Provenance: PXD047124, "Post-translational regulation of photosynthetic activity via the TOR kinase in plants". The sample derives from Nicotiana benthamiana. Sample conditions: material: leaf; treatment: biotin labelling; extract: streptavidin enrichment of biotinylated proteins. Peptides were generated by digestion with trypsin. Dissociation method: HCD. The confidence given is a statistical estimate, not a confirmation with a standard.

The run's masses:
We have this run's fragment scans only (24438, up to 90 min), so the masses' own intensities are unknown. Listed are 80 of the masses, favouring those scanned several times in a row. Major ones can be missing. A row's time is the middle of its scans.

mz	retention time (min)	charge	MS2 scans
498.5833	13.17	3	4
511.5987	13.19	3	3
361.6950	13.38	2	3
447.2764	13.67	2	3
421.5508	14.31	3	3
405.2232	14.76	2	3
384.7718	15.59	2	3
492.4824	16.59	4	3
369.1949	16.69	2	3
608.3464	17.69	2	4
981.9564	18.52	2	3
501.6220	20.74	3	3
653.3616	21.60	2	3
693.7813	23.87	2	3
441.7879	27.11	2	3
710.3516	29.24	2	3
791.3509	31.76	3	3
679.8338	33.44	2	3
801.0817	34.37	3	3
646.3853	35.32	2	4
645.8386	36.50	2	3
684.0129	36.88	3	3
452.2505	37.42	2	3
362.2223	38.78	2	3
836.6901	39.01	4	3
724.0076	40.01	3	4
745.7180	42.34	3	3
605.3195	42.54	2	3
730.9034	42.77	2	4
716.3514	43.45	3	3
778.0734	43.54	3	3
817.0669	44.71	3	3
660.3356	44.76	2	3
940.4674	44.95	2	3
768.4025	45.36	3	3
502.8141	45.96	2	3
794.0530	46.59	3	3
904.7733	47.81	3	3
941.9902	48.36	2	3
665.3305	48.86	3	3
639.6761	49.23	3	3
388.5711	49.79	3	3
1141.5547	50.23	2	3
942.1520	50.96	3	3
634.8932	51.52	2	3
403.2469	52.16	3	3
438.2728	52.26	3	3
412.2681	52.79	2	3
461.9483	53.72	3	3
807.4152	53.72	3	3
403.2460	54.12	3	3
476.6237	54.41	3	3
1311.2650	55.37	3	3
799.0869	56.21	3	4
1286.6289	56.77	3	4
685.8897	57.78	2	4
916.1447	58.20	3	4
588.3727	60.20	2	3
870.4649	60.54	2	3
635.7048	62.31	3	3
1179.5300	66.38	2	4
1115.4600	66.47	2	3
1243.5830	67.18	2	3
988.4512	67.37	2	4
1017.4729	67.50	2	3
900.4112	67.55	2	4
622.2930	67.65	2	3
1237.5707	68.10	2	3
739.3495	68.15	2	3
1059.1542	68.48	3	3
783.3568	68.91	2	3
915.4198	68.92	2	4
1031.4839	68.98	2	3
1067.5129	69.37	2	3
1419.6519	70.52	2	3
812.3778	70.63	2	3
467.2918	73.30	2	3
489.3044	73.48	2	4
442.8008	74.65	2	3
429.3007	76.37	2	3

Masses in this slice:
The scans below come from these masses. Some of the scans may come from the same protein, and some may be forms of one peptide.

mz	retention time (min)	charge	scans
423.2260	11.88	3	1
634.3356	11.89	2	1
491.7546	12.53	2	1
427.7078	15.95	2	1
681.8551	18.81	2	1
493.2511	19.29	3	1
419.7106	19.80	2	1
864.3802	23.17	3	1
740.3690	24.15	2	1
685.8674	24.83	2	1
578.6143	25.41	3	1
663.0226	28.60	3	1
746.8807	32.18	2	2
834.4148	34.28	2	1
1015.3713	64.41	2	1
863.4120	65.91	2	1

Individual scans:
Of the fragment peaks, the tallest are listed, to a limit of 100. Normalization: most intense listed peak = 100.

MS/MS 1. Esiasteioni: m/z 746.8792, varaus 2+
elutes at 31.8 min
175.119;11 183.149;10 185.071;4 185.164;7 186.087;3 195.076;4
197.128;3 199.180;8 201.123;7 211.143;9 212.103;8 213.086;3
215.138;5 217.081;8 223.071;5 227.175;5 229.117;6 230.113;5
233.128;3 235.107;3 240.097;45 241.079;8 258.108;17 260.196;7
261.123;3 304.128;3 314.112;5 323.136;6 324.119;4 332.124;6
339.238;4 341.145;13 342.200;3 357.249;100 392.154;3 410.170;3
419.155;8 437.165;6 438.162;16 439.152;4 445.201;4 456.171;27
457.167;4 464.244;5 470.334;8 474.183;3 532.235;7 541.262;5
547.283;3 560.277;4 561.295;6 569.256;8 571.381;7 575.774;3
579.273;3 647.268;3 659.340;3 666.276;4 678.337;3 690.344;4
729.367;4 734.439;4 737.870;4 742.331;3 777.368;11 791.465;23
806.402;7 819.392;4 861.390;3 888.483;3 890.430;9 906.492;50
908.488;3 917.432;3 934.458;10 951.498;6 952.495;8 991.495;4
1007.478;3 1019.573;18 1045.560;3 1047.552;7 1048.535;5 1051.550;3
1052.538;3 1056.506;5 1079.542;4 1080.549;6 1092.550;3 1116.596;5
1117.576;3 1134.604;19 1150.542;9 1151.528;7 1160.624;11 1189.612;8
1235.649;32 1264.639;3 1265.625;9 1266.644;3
Peaks accounted for:
y3	357.249
y8	906.492
b2-H2O	240.097
y11	1235.649
b4-H2O	456.171
y7	791.465
y10	1134.604
y9	1019.573
b2	258.108
b3-H2O	341.145
int(IP-CO)	183.149
int(IP)	211.143
y4	470.334
b5-H2O	569.256
b2-NH3	241.079
int(TD)	217.081
int(DI-CO)	201.123
y5	571.381
y2	260.196
int(DI)	229.117
int(DGYT)	437.165
a2	230.113
int(TI)	215.138
y10-H2O	1116.596
y3-H2O	339.238
p-H2O(2+)	737.870
y6	734.439
int(TI-H2O)	197.128
b4	474.183
y10-NH3	1117.576
y8-H2O	888.483
Candidate: EQTDIDGYTIPLK, 99%
Protein: Premnaspirodiene oxygenase-like (LOC107811594, A0A1S4BT29, Nicotiana tabacum)

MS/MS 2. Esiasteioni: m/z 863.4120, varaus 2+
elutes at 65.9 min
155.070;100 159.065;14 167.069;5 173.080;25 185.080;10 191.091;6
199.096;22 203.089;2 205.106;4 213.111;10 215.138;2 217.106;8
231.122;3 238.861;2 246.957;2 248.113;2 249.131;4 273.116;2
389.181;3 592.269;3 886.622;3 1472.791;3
Peaks accounted for: no ion series assigned
Candidate: none found

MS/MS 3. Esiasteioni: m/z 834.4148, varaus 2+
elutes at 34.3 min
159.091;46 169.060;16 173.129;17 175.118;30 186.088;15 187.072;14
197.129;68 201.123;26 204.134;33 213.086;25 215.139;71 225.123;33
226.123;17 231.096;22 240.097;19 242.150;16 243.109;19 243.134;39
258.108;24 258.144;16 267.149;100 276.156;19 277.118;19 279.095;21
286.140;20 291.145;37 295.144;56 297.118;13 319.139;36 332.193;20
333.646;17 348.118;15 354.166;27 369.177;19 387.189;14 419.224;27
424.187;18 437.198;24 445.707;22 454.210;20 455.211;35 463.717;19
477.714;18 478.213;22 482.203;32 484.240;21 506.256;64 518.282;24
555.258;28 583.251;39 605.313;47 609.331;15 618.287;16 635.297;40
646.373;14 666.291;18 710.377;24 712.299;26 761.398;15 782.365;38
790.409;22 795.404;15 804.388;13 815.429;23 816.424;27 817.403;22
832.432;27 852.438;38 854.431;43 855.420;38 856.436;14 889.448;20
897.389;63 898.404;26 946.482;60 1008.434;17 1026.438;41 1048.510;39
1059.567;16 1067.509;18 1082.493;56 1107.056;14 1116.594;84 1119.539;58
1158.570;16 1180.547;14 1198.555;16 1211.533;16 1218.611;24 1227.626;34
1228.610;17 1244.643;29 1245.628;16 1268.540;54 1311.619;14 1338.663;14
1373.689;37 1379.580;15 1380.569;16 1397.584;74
Peaks accounted for:
a2	267.149
y10	1116.594
y8	946.482
b2	295.144
y5	605.313
y12	1373.689
y11-NH3	1227.626
y11	1244.643
y7	832.432
y4	518.282
y2	276.156
b3	424.187
y2-H2O	258.144
b11-H2O	1245.628
y9	1059.567
y3-H2O	387.189
Candidate: FFEQGLNNLSLEEK, 99%
Protein: Uncharacterized protein At1g03900 isoform X1 (LOC104234493, A0A1U7XIR4, Nicotiana sylvestris)

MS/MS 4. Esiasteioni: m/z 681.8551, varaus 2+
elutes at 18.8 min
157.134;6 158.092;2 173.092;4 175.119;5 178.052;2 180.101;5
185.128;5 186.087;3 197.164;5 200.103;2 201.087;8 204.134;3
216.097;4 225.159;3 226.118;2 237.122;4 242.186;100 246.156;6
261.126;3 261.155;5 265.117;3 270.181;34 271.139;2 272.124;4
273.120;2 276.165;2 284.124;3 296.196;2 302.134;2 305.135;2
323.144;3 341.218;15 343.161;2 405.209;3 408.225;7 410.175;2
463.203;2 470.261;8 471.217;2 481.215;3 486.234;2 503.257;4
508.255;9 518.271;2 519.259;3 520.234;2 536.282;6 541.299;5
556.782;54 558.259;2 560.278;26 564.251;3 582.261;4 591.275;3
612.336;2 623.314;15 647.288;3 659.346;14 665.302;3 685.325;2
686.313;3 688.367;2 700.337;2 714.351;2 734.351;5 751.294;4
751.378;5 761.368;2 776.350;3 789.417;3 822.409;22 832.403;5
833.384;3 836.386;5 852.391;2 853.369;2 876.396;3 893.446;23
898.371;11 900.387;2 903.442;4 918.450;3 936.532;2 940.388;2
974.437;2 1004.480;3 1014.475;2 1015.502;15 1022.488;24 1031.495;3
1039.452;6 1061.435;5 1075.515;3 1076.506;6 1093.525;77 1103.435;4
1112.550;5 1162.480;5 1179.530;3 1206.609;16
Peaks accounted for:
a2	242.186
y10	1093.525
b2	270.181
y9	1022.488
y8	893.446
y7	822.409
y11	1206.609
b3	341.218
y5	623.314
int(AE)	201.087
b4	470.261
y3	408.225
int(LA-CO)	157.134
y10-NH3	1076.506
y4	536.282
y6	751.378
y2	261.155
y6-NH3	734.351
b5	541.299
int(LA)	185.128
int(QS)	216.097
int(AE-CO)	173.092
int(AEA)	272.124
y9-H2O	1004.480
y4-NH3	519.259
y10-H2O	1075.515
int(AAQ)	271.139
int(AQ)	200.103
y4-H2O	518.271
b6	612.336
int(AEAA)	343.161
Candidate: [Carbamidomethyl]-VLAEAAQSQFNK, 85%
Protein: Skin secretory protein xP2 (LOC104231816, A0A1U7X8B6, Nicotiana sylvestris)

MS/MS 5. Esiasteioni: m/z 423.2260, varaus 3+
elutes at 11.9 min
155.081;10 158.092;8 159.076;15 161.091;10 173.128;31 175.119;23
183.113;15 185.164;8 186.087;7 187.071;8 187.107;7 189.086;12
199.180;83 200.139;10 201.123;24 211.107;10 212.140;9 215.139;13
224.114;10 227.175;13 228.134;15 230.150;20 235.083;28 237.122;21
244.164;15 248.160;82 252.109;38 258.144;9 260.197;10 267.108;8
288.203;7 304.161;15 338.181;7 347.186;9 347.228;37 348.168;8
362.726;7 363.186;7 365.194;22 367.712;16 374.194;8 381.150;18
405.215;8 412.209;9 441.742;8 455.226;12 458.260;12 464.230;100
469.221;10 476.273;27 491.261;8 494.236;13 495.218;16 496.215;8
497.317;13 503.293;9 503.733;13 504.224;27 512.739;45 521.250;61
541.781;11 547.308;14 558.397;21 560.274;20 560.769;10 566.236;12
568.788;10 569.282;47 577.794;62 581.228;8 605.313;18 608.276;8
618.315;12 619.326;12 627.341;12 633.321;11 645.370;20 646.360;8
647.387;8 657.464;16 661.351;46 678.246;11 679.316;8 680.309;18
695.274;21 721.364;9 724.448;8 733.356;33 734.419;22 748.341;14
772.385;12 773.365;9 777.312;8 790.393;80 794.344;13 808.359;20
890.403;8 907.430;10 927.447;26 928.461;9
Peaks accounted for:
y8(2+)	464.230
a2	199.180
y2	248.160
y7	790.393
y10(2+)	577.794
y9(2+)	521.250
y10-NH3(2+)	569.282
y6	661.351
y9-NH3(2+)	512.739
int(NH)	252.109
y3	347.228
int(VT-CO)	173.128
y4	476.273
y8	927.447
int(VT)	201.123
int(LNH)	365.194
y2-H2O	230.150
int(NHE)	381.150
int(VT-H2O)	183.113
b5(2+)	304.161
int(LN)	228.134
y5	547.308
int(LNHE)	494.236
b2	227.175
y4-H2O	458.260
y8-H2O(2+)	455.226
y7-H2O	772.385
int(LN-CO)	200.139
int(NH-CO)	224.114
y10-H2O(2+)	568.788
y7-NH3	773.365
b6	721.364
int(HE)	267.108
int(NA-CO)	158.092
int(NA)	186.087
Candidate: LLNHENAEVTK, 99%
Protein: V-type proton ATPase subunit H (LOC104239628, A0A1U7XNY3, Nicotiana sylvestris)

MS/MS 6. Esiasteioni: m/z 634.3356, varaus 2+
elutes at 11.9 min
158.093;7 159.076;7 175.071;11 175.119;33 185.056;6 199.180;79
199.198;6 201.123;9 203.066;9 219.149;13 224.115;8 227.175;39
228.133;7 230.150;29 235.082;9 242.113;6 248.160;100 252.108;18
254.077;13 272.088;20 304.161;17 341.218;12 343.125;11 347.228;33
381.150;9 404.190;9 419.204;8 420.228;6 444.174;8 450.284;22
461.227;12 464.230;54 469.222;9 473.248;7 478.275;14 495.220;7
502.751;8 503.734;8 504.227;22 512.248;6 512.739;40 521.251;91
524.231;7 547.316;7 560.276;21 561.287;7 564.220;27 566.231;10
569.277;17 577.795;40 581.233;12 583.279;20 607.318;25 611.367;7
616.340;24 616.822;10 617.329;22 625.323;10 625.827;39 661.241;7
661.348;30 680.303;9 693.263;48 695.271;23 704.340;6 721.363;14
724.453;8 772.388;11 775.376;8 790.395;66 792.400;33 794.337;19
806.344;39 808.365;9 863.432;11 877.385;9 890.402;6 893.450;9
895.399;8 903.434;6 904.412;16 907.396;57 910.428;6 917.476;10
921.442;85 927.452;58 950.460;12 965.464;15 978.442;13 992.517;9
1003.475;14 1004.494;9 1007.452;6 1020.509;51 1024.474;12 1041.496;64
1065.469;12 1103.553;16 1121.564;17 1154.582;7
The same neutral mass as scan 5, at another charge and at about the same time. Recurring here: that scan's y2, y3, y6, y7, y8, y8(2+), y9(2+) and y10(2+).
Peaks accounted for:
y2	248.160
y9(2+)	521.251
b8	921.442
a2	199.180
y7	790.395
y9	1041.496
y8	927.452
y8(2+)	464.230
b9	1020.509
y9-NH3(2+)	512.739
y10(2+)	577.795
p-NH3(2+)	625.827
b2	227.175
b7	792.400
y3	347.228
y6	661.348
y2-H2O	230.150
b5	607.318
a4	450.284
int(NH)	252.108
b10	1121.564
b5(2+)	304.161
y10-NH3(2+)	569.277
b10-H2O	1103.553
b8-NH3	904.412
b9-NH3	1003.475
b4	478.275
b6	721.363
b8(2+)	461.227
b3	341.218
y9-NH3	1024.474
y7-H2O	772.388
int(NHE)	381.150
a9	992.517
int(VT)	201.123
a8	893.450
b7-NH3	775.376
int(ENAE)	444.174
int(NH-CO)	224.115
int(LN)	228.133
y10	1154.582
b10(2+)	561.287
y9-H2O(2+)	512.248
b8-H2O	903.434
b6-NH3	704.340
y8-NH3	910.428
Candidate: LLNHENAEVTK, 99%
Protein: V-type proton ATPase subunit H (LOC104239628, A0A1U7XNY3, Nicotiana sylvestris)

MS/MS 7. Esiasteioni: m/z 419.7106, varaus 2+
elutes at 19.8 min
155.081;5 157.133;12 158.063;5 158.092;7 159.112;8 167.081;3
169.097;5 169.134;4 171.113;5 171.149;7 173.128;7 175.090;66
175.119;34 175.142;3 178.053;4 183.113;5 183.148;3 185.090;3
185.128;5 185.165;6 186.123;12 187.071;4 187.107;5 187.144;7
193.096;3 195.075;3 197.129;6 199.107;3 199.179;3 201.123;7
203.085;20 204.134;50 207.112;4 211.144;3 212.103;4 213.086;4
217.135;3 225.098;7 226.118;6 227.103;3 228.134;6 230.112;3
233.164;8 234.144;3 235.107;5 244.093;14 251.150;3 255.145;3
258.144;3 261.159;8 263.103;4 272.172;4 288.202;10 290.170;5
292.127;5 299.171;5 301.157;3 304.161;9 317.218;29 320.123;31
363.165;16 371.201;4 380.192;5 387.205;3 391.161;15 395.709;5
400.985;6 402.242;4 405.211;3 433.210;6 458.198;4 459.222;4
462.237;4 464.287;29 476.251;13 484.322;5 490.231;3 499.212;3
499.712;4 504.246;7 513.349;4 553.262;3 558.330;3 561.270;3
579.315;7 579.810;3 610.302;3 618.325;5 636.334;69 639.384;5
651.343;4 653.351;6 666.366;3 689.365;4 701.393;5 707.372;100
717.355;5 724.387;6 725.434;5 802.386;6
Peaks accounted for:
y7	707.372
y6	636.334
a2	175.090
y2	204.134
int(GDF)	320.123
y4	464.287
y3	317.218
b2	203.085
int(AGDF)	391.161
int(AGD)	244.093
y2-H2O	186.123
int(FL)	261.159
int(FL-CO)	233.164
y5	579.315
int(GDFL)	433.210
int(DF-CO)	235.107
y2-NH3	187.107
y6-H2O	618.325
int(LG)	171.113
int(DF)	263.103
y7-H2O	689.365
Candidate: MAGDFLGK, 99%
Protein: Skin secretory protein xP2 (LOC104231816, A0A1U7X8B6, Nicotiana sylvestris)

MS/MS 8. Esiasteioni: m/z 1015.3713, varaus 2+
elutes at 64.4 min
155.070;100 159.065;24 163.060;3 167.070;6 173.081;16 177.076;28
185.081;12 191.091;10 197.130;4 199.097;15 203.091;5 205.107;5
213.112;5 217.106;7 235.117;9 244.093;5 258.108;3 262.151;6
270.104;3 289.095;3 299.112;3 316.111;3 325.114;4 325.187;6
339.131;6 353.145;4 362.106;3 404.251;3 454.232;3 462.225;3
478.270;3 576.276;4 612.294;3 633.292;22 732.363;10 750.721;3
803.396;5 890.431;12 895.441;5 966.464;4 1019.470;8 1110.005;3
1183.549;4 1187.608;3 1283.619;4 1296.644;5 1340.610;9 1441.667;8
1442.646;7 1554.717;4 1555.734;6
Peaks accounted for: no ion series assigned
Candidate: no peptide assigned

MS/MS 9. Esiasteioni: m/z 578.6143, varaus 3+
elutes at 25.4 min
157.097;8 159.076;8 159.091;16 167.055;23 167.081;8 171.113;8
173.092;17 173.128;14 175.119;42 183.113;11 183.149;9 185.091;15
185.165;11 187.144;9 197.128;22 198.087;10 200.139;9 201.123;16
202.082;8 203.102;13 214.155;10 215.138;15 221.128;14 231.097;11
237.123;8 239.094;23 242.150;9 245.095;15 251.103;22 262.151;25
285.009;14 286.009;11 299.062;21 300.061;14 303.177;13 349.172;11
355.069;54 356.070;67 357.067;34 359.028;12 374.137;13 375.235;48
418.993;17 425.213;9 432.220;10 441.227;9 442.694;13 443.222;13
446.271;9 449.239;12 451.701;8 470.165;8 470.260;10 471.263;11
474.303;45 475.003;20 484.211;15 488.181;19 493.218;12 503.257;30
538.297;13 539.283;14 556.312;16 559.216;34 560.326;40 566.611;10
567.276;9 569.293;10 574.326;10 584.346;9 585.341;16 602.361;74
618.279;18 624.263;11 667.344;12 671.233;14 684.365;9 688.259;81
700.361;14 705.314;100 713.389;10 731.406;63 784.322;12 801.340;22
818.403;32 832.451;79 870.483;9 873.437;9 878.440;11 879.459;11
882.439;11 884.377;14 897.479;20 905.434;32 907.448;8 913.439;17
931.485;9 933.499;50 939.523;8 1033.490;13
Peaks accounted for:
b6	688.259
y7	832.451
y5	602.361
y6	731.406
y8	933.499
y3	375.235
y4	474.303
y1	175.119
b5	559.216
y2	262.151
b7	801.340
b4	488.181
y5-NH3	585.341
b2	245.095
b8-H2O	884.377
b6-NH3	671.233
b3	374.137
b7-NH3	784.322
b6-CH4SO	624.263
y6-H2O	713.389
int(EQVL)	470.260
y5-H2O	584.346
b4-H2O	470.165
Candidate: PM[Oxidation]ENAELTTEQVLSR, 90%
Protein: V-type proton ATPase subunit H (LOC104239628, A0A1U7XNY3, Nicotiana sylvestris)

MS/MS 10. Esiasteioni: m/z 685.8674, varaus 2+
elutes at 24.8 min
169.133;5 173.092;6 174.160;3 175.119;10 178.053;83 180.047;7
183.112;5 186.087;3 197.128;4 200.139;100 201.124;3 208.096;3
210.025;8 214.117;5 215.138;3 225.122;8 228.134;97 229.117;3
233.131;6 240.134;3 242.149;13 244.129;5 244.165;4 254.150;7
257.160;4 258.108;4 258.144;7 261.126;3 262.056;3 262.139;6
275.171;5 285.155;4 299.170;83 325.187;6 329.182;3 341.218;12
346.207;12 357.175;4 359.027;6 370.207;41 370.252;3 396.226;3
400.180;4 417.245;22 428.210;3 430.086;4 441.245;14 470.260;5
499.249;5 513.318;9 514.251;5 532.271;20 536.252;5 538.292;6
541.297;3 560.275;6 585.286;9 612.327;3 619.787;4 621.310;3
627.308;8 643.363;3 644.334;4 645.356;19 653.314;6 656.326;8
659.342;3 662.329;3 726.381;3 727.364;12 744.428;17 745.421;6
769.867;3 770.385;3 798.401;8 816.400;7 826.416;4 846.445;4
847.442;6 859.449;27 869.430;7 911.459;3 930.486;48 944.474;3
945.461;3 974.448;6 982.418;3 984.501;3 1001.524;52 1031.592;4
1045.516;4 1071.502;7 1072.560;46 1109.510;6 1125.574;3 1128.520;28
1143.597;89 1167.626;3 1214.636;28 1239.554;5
Peaks accounted for:
a2	200.139
b2	228.134
y12	1143.597
b3	299.170
y10	1001.524
y9	930.486
y11	1072.560
b4	370.207
y13	1214.636
y8	859.449
y4	417.245
y5	532.271
y6	645.356
y7	744.428
b5	441.245
y3	346.207
b7	627.308
y2-NH3	258.144
int(AAA)	214.117
y2	275.171
int(AADV)	357.175
int(AAAA)	285.155
int(AAD)	258.108
y2-H2O	257.160
int(LD-CO)	201.124
b8	726.381
y10-NH3	984.501
int(LD)	229.117
y3-NH3	329.182
Candidate: [Carbamidomethyl]-VAAAAADVLDAAQK, 90%
Protein: Skin secretory protein xP2 (LOC104231816, A0A1U7X8B6, Nicotiana sylvestris)

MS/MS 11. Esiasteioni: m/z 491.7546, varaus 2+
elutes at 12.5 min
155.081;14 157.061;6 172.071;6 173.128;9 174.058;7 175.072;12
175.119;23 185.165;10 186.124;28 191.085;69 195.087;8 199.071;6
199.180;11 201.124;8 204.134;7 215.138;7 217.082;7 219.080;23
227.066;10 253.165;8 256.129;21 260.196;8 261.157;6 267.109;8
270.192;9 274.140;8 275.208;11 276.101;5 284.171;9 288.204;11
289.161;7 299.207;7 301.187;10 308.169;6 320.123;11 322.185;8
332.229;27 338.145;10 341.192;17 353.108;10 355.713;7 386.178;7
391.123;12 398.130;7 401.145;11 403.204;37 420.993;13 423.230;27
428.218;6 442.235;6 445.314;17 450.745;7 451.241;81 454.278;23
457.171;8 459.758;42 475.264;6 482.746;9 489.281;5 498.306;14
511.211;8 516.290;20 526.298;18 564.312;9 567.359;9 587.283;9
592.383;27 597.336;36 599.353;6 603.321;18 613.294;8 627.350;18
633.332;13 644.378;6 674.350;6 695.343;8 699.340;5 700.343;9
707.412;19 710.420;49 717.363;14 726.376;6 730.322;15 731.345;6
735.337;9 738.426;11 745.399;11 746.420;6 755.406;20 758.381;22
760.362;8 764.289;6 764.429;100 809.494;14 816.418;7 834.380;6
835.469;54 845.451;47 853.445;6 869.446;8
Peaks accounted for:
y7	764.429
a2	191.085
y8	835.469
p-CH4SO(2+)	459.758
y5	592.383
y3	332.229
b2	219.080
y6	707.412
y4	445.314
b2-CH4SO	155.081
y2	275.208
int(GDF)	320.123
p-H2O(2+)	482.746
b6-CH4SO	587.283
int(LGK)	299.207
y7-H2O	746.420
b3	276.101
Candidate: M[Oxidation]AGDFLGKK, 99%
Protein: Skin secretory protein xP2 (LOC104231816, A0A1U7X8B6, Nicotiana sylvestris)
Likely interfering peptide: IRVEEQNSLNNR [z=3] - y1 175.119, b2 270.192, y2 289.161, y3 403.204, b4 498.306, y4 516.290, y5 603.321, b5 627.350, y6 717.363, b6 755.406, b7 869.446

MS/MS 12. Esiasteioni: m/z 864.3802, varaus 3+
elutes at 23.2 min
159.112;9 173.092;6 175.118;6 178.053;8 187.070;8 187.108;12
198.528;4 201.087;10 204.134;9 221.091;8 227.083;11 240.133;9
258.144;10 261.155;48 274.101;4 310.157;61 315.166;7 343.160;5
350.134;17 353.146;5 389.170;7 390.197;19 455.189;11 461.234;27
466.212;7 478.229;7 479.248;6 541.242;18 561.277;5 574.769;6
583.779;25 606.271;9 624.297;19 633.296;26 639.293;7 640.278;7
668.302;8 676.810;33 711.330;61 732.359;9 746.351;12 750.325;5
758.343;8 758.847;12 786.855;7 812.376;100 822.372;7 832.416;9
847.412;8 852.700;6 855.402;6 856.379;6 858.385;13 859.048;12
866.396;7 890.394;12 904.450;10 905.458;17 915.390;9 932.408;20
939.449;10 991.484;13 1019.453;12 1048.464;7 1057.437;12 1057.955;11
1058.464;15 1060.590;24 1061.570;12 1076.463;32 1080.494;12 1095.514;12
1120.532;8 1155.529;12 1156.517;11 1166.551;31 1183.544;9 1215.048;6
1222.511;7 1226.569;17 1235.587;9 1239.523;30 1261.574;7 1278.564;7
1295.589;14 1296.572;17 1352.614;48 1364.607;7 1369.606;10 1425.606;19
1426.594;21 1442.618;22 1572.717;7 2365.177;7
Peaks accounted for: no ion series assigned
Candidate: unknown

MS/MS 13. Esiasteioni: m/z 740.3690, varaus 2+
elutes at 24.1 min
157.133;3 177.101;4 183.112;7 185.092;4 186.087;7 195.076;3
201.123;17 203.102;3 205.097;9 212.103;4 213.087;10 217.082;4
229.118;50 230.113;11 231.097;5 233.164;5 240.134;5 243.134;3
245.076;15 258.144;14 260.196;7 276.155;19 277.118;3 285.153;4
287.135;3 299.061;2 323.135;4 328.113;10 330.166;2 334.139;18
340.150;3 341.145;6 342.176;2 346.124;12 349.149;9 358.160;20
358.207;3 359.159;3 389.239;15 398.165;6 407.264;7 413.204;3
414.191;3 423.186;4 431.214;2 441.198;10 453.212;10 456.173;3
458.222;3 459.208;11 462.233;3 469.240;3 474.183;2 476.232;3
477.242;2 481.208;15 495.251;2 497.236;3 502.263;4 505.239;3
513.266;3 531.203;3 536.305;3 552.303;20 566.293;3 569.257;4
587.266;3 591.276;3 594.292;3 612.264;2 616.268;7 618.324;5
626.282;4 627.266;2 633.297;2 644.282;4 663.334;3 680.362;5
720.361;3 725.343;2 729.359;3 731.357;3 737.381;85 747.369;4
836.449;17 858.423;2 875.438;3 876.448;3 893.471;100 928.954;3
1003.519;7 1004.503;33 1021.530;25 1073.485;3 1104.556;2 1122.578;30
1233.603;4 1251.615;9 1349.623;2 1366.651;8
Peaks accounted for: no ion series assigned
Candidate: no confident match

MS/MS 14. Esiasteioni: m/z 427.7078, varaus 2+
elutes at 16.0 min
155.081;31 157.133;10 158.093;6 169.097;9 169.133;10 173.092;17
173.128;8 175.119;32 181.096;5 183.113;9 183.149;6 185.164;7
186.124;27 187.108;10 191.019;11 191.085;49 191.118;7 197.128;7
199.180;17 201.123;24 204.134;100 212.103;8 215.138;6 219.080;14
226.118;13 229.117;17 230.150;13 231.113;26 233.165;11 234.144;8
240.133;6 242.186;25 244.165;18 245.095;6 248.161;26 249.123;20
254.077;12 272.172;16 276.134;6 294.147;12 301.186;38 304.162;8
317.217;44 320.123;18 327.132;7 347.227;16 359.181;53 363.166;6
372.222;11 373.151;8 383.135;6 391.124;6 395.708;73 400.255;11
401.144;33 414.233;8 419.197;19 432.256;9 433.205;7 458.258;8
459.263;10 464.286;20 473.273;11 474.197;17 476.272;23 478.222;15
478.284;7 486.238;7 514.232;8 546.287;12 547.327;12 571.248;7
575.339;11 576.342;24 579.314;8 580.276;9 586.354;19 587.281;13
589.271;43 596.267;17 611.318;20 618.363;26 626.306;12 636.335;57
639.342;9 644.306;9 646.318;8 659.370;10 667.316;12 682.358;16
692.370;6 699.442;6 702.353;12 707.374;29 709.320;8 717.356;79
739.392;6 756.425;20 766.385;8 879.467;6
Compared with scan 7, the neutral mass is about 15.99 Da heavier. Recurring here: scan 7's y2, y3, y4, y5, y6 and y7. Shifted by that mass: that scan's b2 to 219.080.
Peaks accounted for:
y2	204.134
p-CH4SO(2+)	395.708
y6	636.335
a2	191.085
y3	317.217
b2-CH4SO	155.081
y7	707.374
y2-H2O	186.124
y4	464.286
p-NH3(2+)	419.197
int(GDF)	320.123
b5-CH4SO	474.197
b2	219.080
b6-CH4SO	587.281
y2-NH3	187.108
b7-CH4SO	644.306
y5	579.314
b3-CH4SO	212.103
b4-CH4SO	327.132
int(GDFL)	433.205
b4	391.124
Candidate: M[Oxidation]AGDFLGK, 99%
Protein: Skin secretory protein xP2 (LOC104231816, A0A1U7X8B6, Nicotiana sylvestris)

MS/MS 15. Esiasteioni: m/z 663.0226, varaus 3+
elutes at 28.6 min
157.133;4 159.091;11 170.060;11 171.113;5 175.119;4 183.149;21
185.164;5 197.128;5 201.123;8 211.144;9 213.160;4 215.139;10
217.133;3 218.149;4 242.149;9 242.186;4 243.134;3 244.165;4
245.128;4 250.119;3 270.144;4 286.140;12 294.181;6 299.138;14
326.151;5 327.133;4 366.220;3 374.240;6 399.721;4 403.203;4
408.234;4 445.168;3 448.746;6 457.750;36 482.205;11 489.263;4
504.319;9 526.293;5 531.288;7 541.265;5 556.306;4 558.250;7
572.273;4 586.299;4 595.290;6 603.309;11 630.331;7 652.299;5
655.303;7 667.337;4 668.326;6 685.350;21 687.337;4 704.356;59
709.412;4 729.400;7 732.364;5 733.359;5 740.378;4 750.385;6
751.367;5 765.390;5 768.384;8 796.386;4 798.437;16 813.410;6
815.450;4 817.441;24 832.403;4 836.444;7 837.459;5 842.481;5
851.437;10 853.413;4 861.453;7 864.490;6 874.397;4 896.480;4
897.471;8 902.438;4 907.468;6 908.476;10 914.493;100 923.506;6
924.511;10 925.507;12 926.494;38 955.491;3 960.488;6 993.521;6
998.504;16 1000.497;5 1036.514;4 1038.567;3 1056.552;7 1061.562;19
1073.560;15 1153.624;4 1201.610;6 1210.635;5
Peaks accounted for:
y8	914.493
y6	704.356
b8	926.494
y8(2+)	457.750
y7	817.441
b6	685.350
int(PI-CO)	183.149
y9	1061.562
b7	798.437
b9	1073.560
y5	603.309
b8-H2O	908.476
int(IT)	215.139
int(LQ)	242.149
int(PI)	211.144
y8-NH3	897.471
int(PITNDN)	655.303
y9(2+)	531.288
b6-NH3	668.326
y8-H2O(2+)	448.746
y3	374.240
int(IT-H2O)	197.128
y8-H2O	896.480
y6-NH3	687.337
b2	242.186
b7(2+)	399.721
b5-NH3(2+)	270.144
int(FP)	245.128
b5	556.306
y4	489.263
b6-H2O	667.337
int(EL)	243.134
int(FP-CO)	217.133
int(TNDN)	445.168
Candidate: IKENAELQFPITNDNIK, 99%
Protein: Premnaspirodiene oxygenase-like (LOC107811594, A0A1S4BT29, Nicotiana tabacum)

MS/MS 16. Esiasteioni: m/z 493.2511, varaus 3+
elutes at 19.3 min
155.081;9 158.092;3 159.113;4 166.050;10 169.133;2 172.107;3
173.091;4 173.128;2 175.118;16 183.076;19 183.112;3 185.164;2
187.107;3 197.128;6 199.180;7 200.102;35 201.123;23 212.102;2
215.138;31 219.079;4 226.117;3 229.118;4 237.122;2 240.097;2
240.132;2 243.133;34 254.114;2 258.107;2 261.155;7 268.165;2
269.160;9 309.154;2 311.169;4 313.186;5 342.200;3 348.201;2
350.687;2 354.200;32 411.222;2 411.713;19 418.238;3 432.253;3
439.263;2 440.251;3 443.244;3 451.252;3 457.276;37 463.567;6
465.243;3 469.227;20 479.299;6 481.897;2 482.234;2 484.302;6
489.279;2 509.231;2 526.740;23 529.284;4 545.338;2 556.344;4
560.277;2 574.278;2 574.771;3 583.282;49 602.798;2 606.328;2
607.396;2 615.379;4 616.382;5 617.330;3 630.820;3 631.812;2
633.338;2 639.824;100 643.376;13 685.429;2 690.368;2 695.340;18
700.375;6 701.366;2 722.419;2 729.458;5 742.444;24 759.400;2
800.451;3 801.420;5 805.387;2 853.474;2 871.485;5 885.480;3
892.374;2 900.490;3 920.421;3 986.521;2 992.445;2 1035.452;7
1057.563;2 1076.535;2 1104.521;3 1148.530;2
Peaks accounted for:
y11(2+)	639.824
y10(2+)	583.282
b2	200.102
y6(2+)	354.200
y9(2+)	526.740
int(LD-CO)	201.123
y8(2+)	469.227
b2-NH3	183.076
y7(2+)	411.713
y12-NH3(2+)	695.340
y1	175.118
y9-NH3	1035.452
b3	313.186
int(LD)	229.118
a2	172.107
y8-NH3	920.421
int(LLD)	342.200
y11-H2O(2+)	630.820
y10-NH3(2+)	574.771
y1-NH3	158.092
y6-NH3	690.368
y10-H2O(2+)	574.278
y7-NH3	805.387
y10-NH3	1148.530
Candidate: AQLLDDDGRGYVR, 99%
Protein: V-type proton ATPase subunit H (LOC104239628, A0A1U7XNY3, Nicotiana sylvestris)

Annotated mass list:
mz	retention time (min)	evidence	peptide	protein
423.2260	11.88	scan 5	LLNHENAEVTK	V-type proton ATPase subunit H (A0A1U7XNY3)
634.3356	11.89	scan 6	LLNHENAEVTK	V-type proton ATPase subunit H (A0A1U7XNY3)
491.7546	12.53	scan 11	M[Oxidation]AGDFLGKK	Skin secretory protein xP2 (A0A1U7X8B6)
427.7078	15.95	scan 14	M[Oxidation]AGDFLGK	Skin secretory protein xP2 (A0A1U7X8B6)
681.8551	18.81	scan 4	[Carbamidomethyl]-VLAEAAQSQFNK	Skin secretory protein xP2 (A0A1U7X8B6)
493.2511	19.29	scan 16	AQLLDDDGRGYVR	V-type proton ATPase subunit H (A0A1U7XNY3)
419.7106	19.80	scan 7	MAGDFLGK	Skin secretory protein xP2 (A0A1U7X8B6)
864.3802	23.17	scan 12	unassigned	-
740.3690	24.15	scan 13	unassigned	-
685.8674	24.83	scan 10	[Carbamidomethyl]-VAAAAADVLDAAQK	Skin secretory protein xP2 (A0A1U7X8B6)
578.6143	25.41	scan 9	PM[Oxidation]ENAELTTEQVLSR	V-type proton ATPase subunit H (A0A1U7XNY3)
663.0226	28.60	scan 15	IKENAELQFPITNDNIK	Premnaspirodiene oxygenase-like (A0A1S4BT29)
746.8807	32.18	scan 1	EQTDIDGYTIPLK	Premnaspirodiene oxygenase-like (A0A1S4BT29)
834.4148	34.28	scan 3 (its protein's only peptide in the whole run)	FFEQGLNNLSLEEK	Uncharacterized protein At1g03900 isoform X1 (A0A1U7XIR4) (rests on one peptide)
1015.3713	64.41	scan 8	unassigned	-
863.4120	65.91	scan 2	unassigned	-

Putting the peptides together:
- Scans 1 and 15: 2 peptides of Premnaspirodiene oxygenase-like (LOC107811594, A0A1S4BT29, Nicotiana tabacum). These scans cover residues 284-300 and 384-396 of its 511 residues.
- Scans 4, 7, 10, 11 and 14: 4 peptides of Skin secretory protein xP2 (LOC104231816, A0A1U7X8B6, Nicotiana sylvestris). These scans cover residues 38-49, 59-72 and 225-233 of its 233 residues.
- Scans 5, 6, 9 and 16: 3 peptides of V-type proton ATPase subunit H (LOC104239628, A0A1U7XNY3, Nicotiana sylvestris). These scans cover residues 2-16, 49-61 and 423-433 of its 454 residues.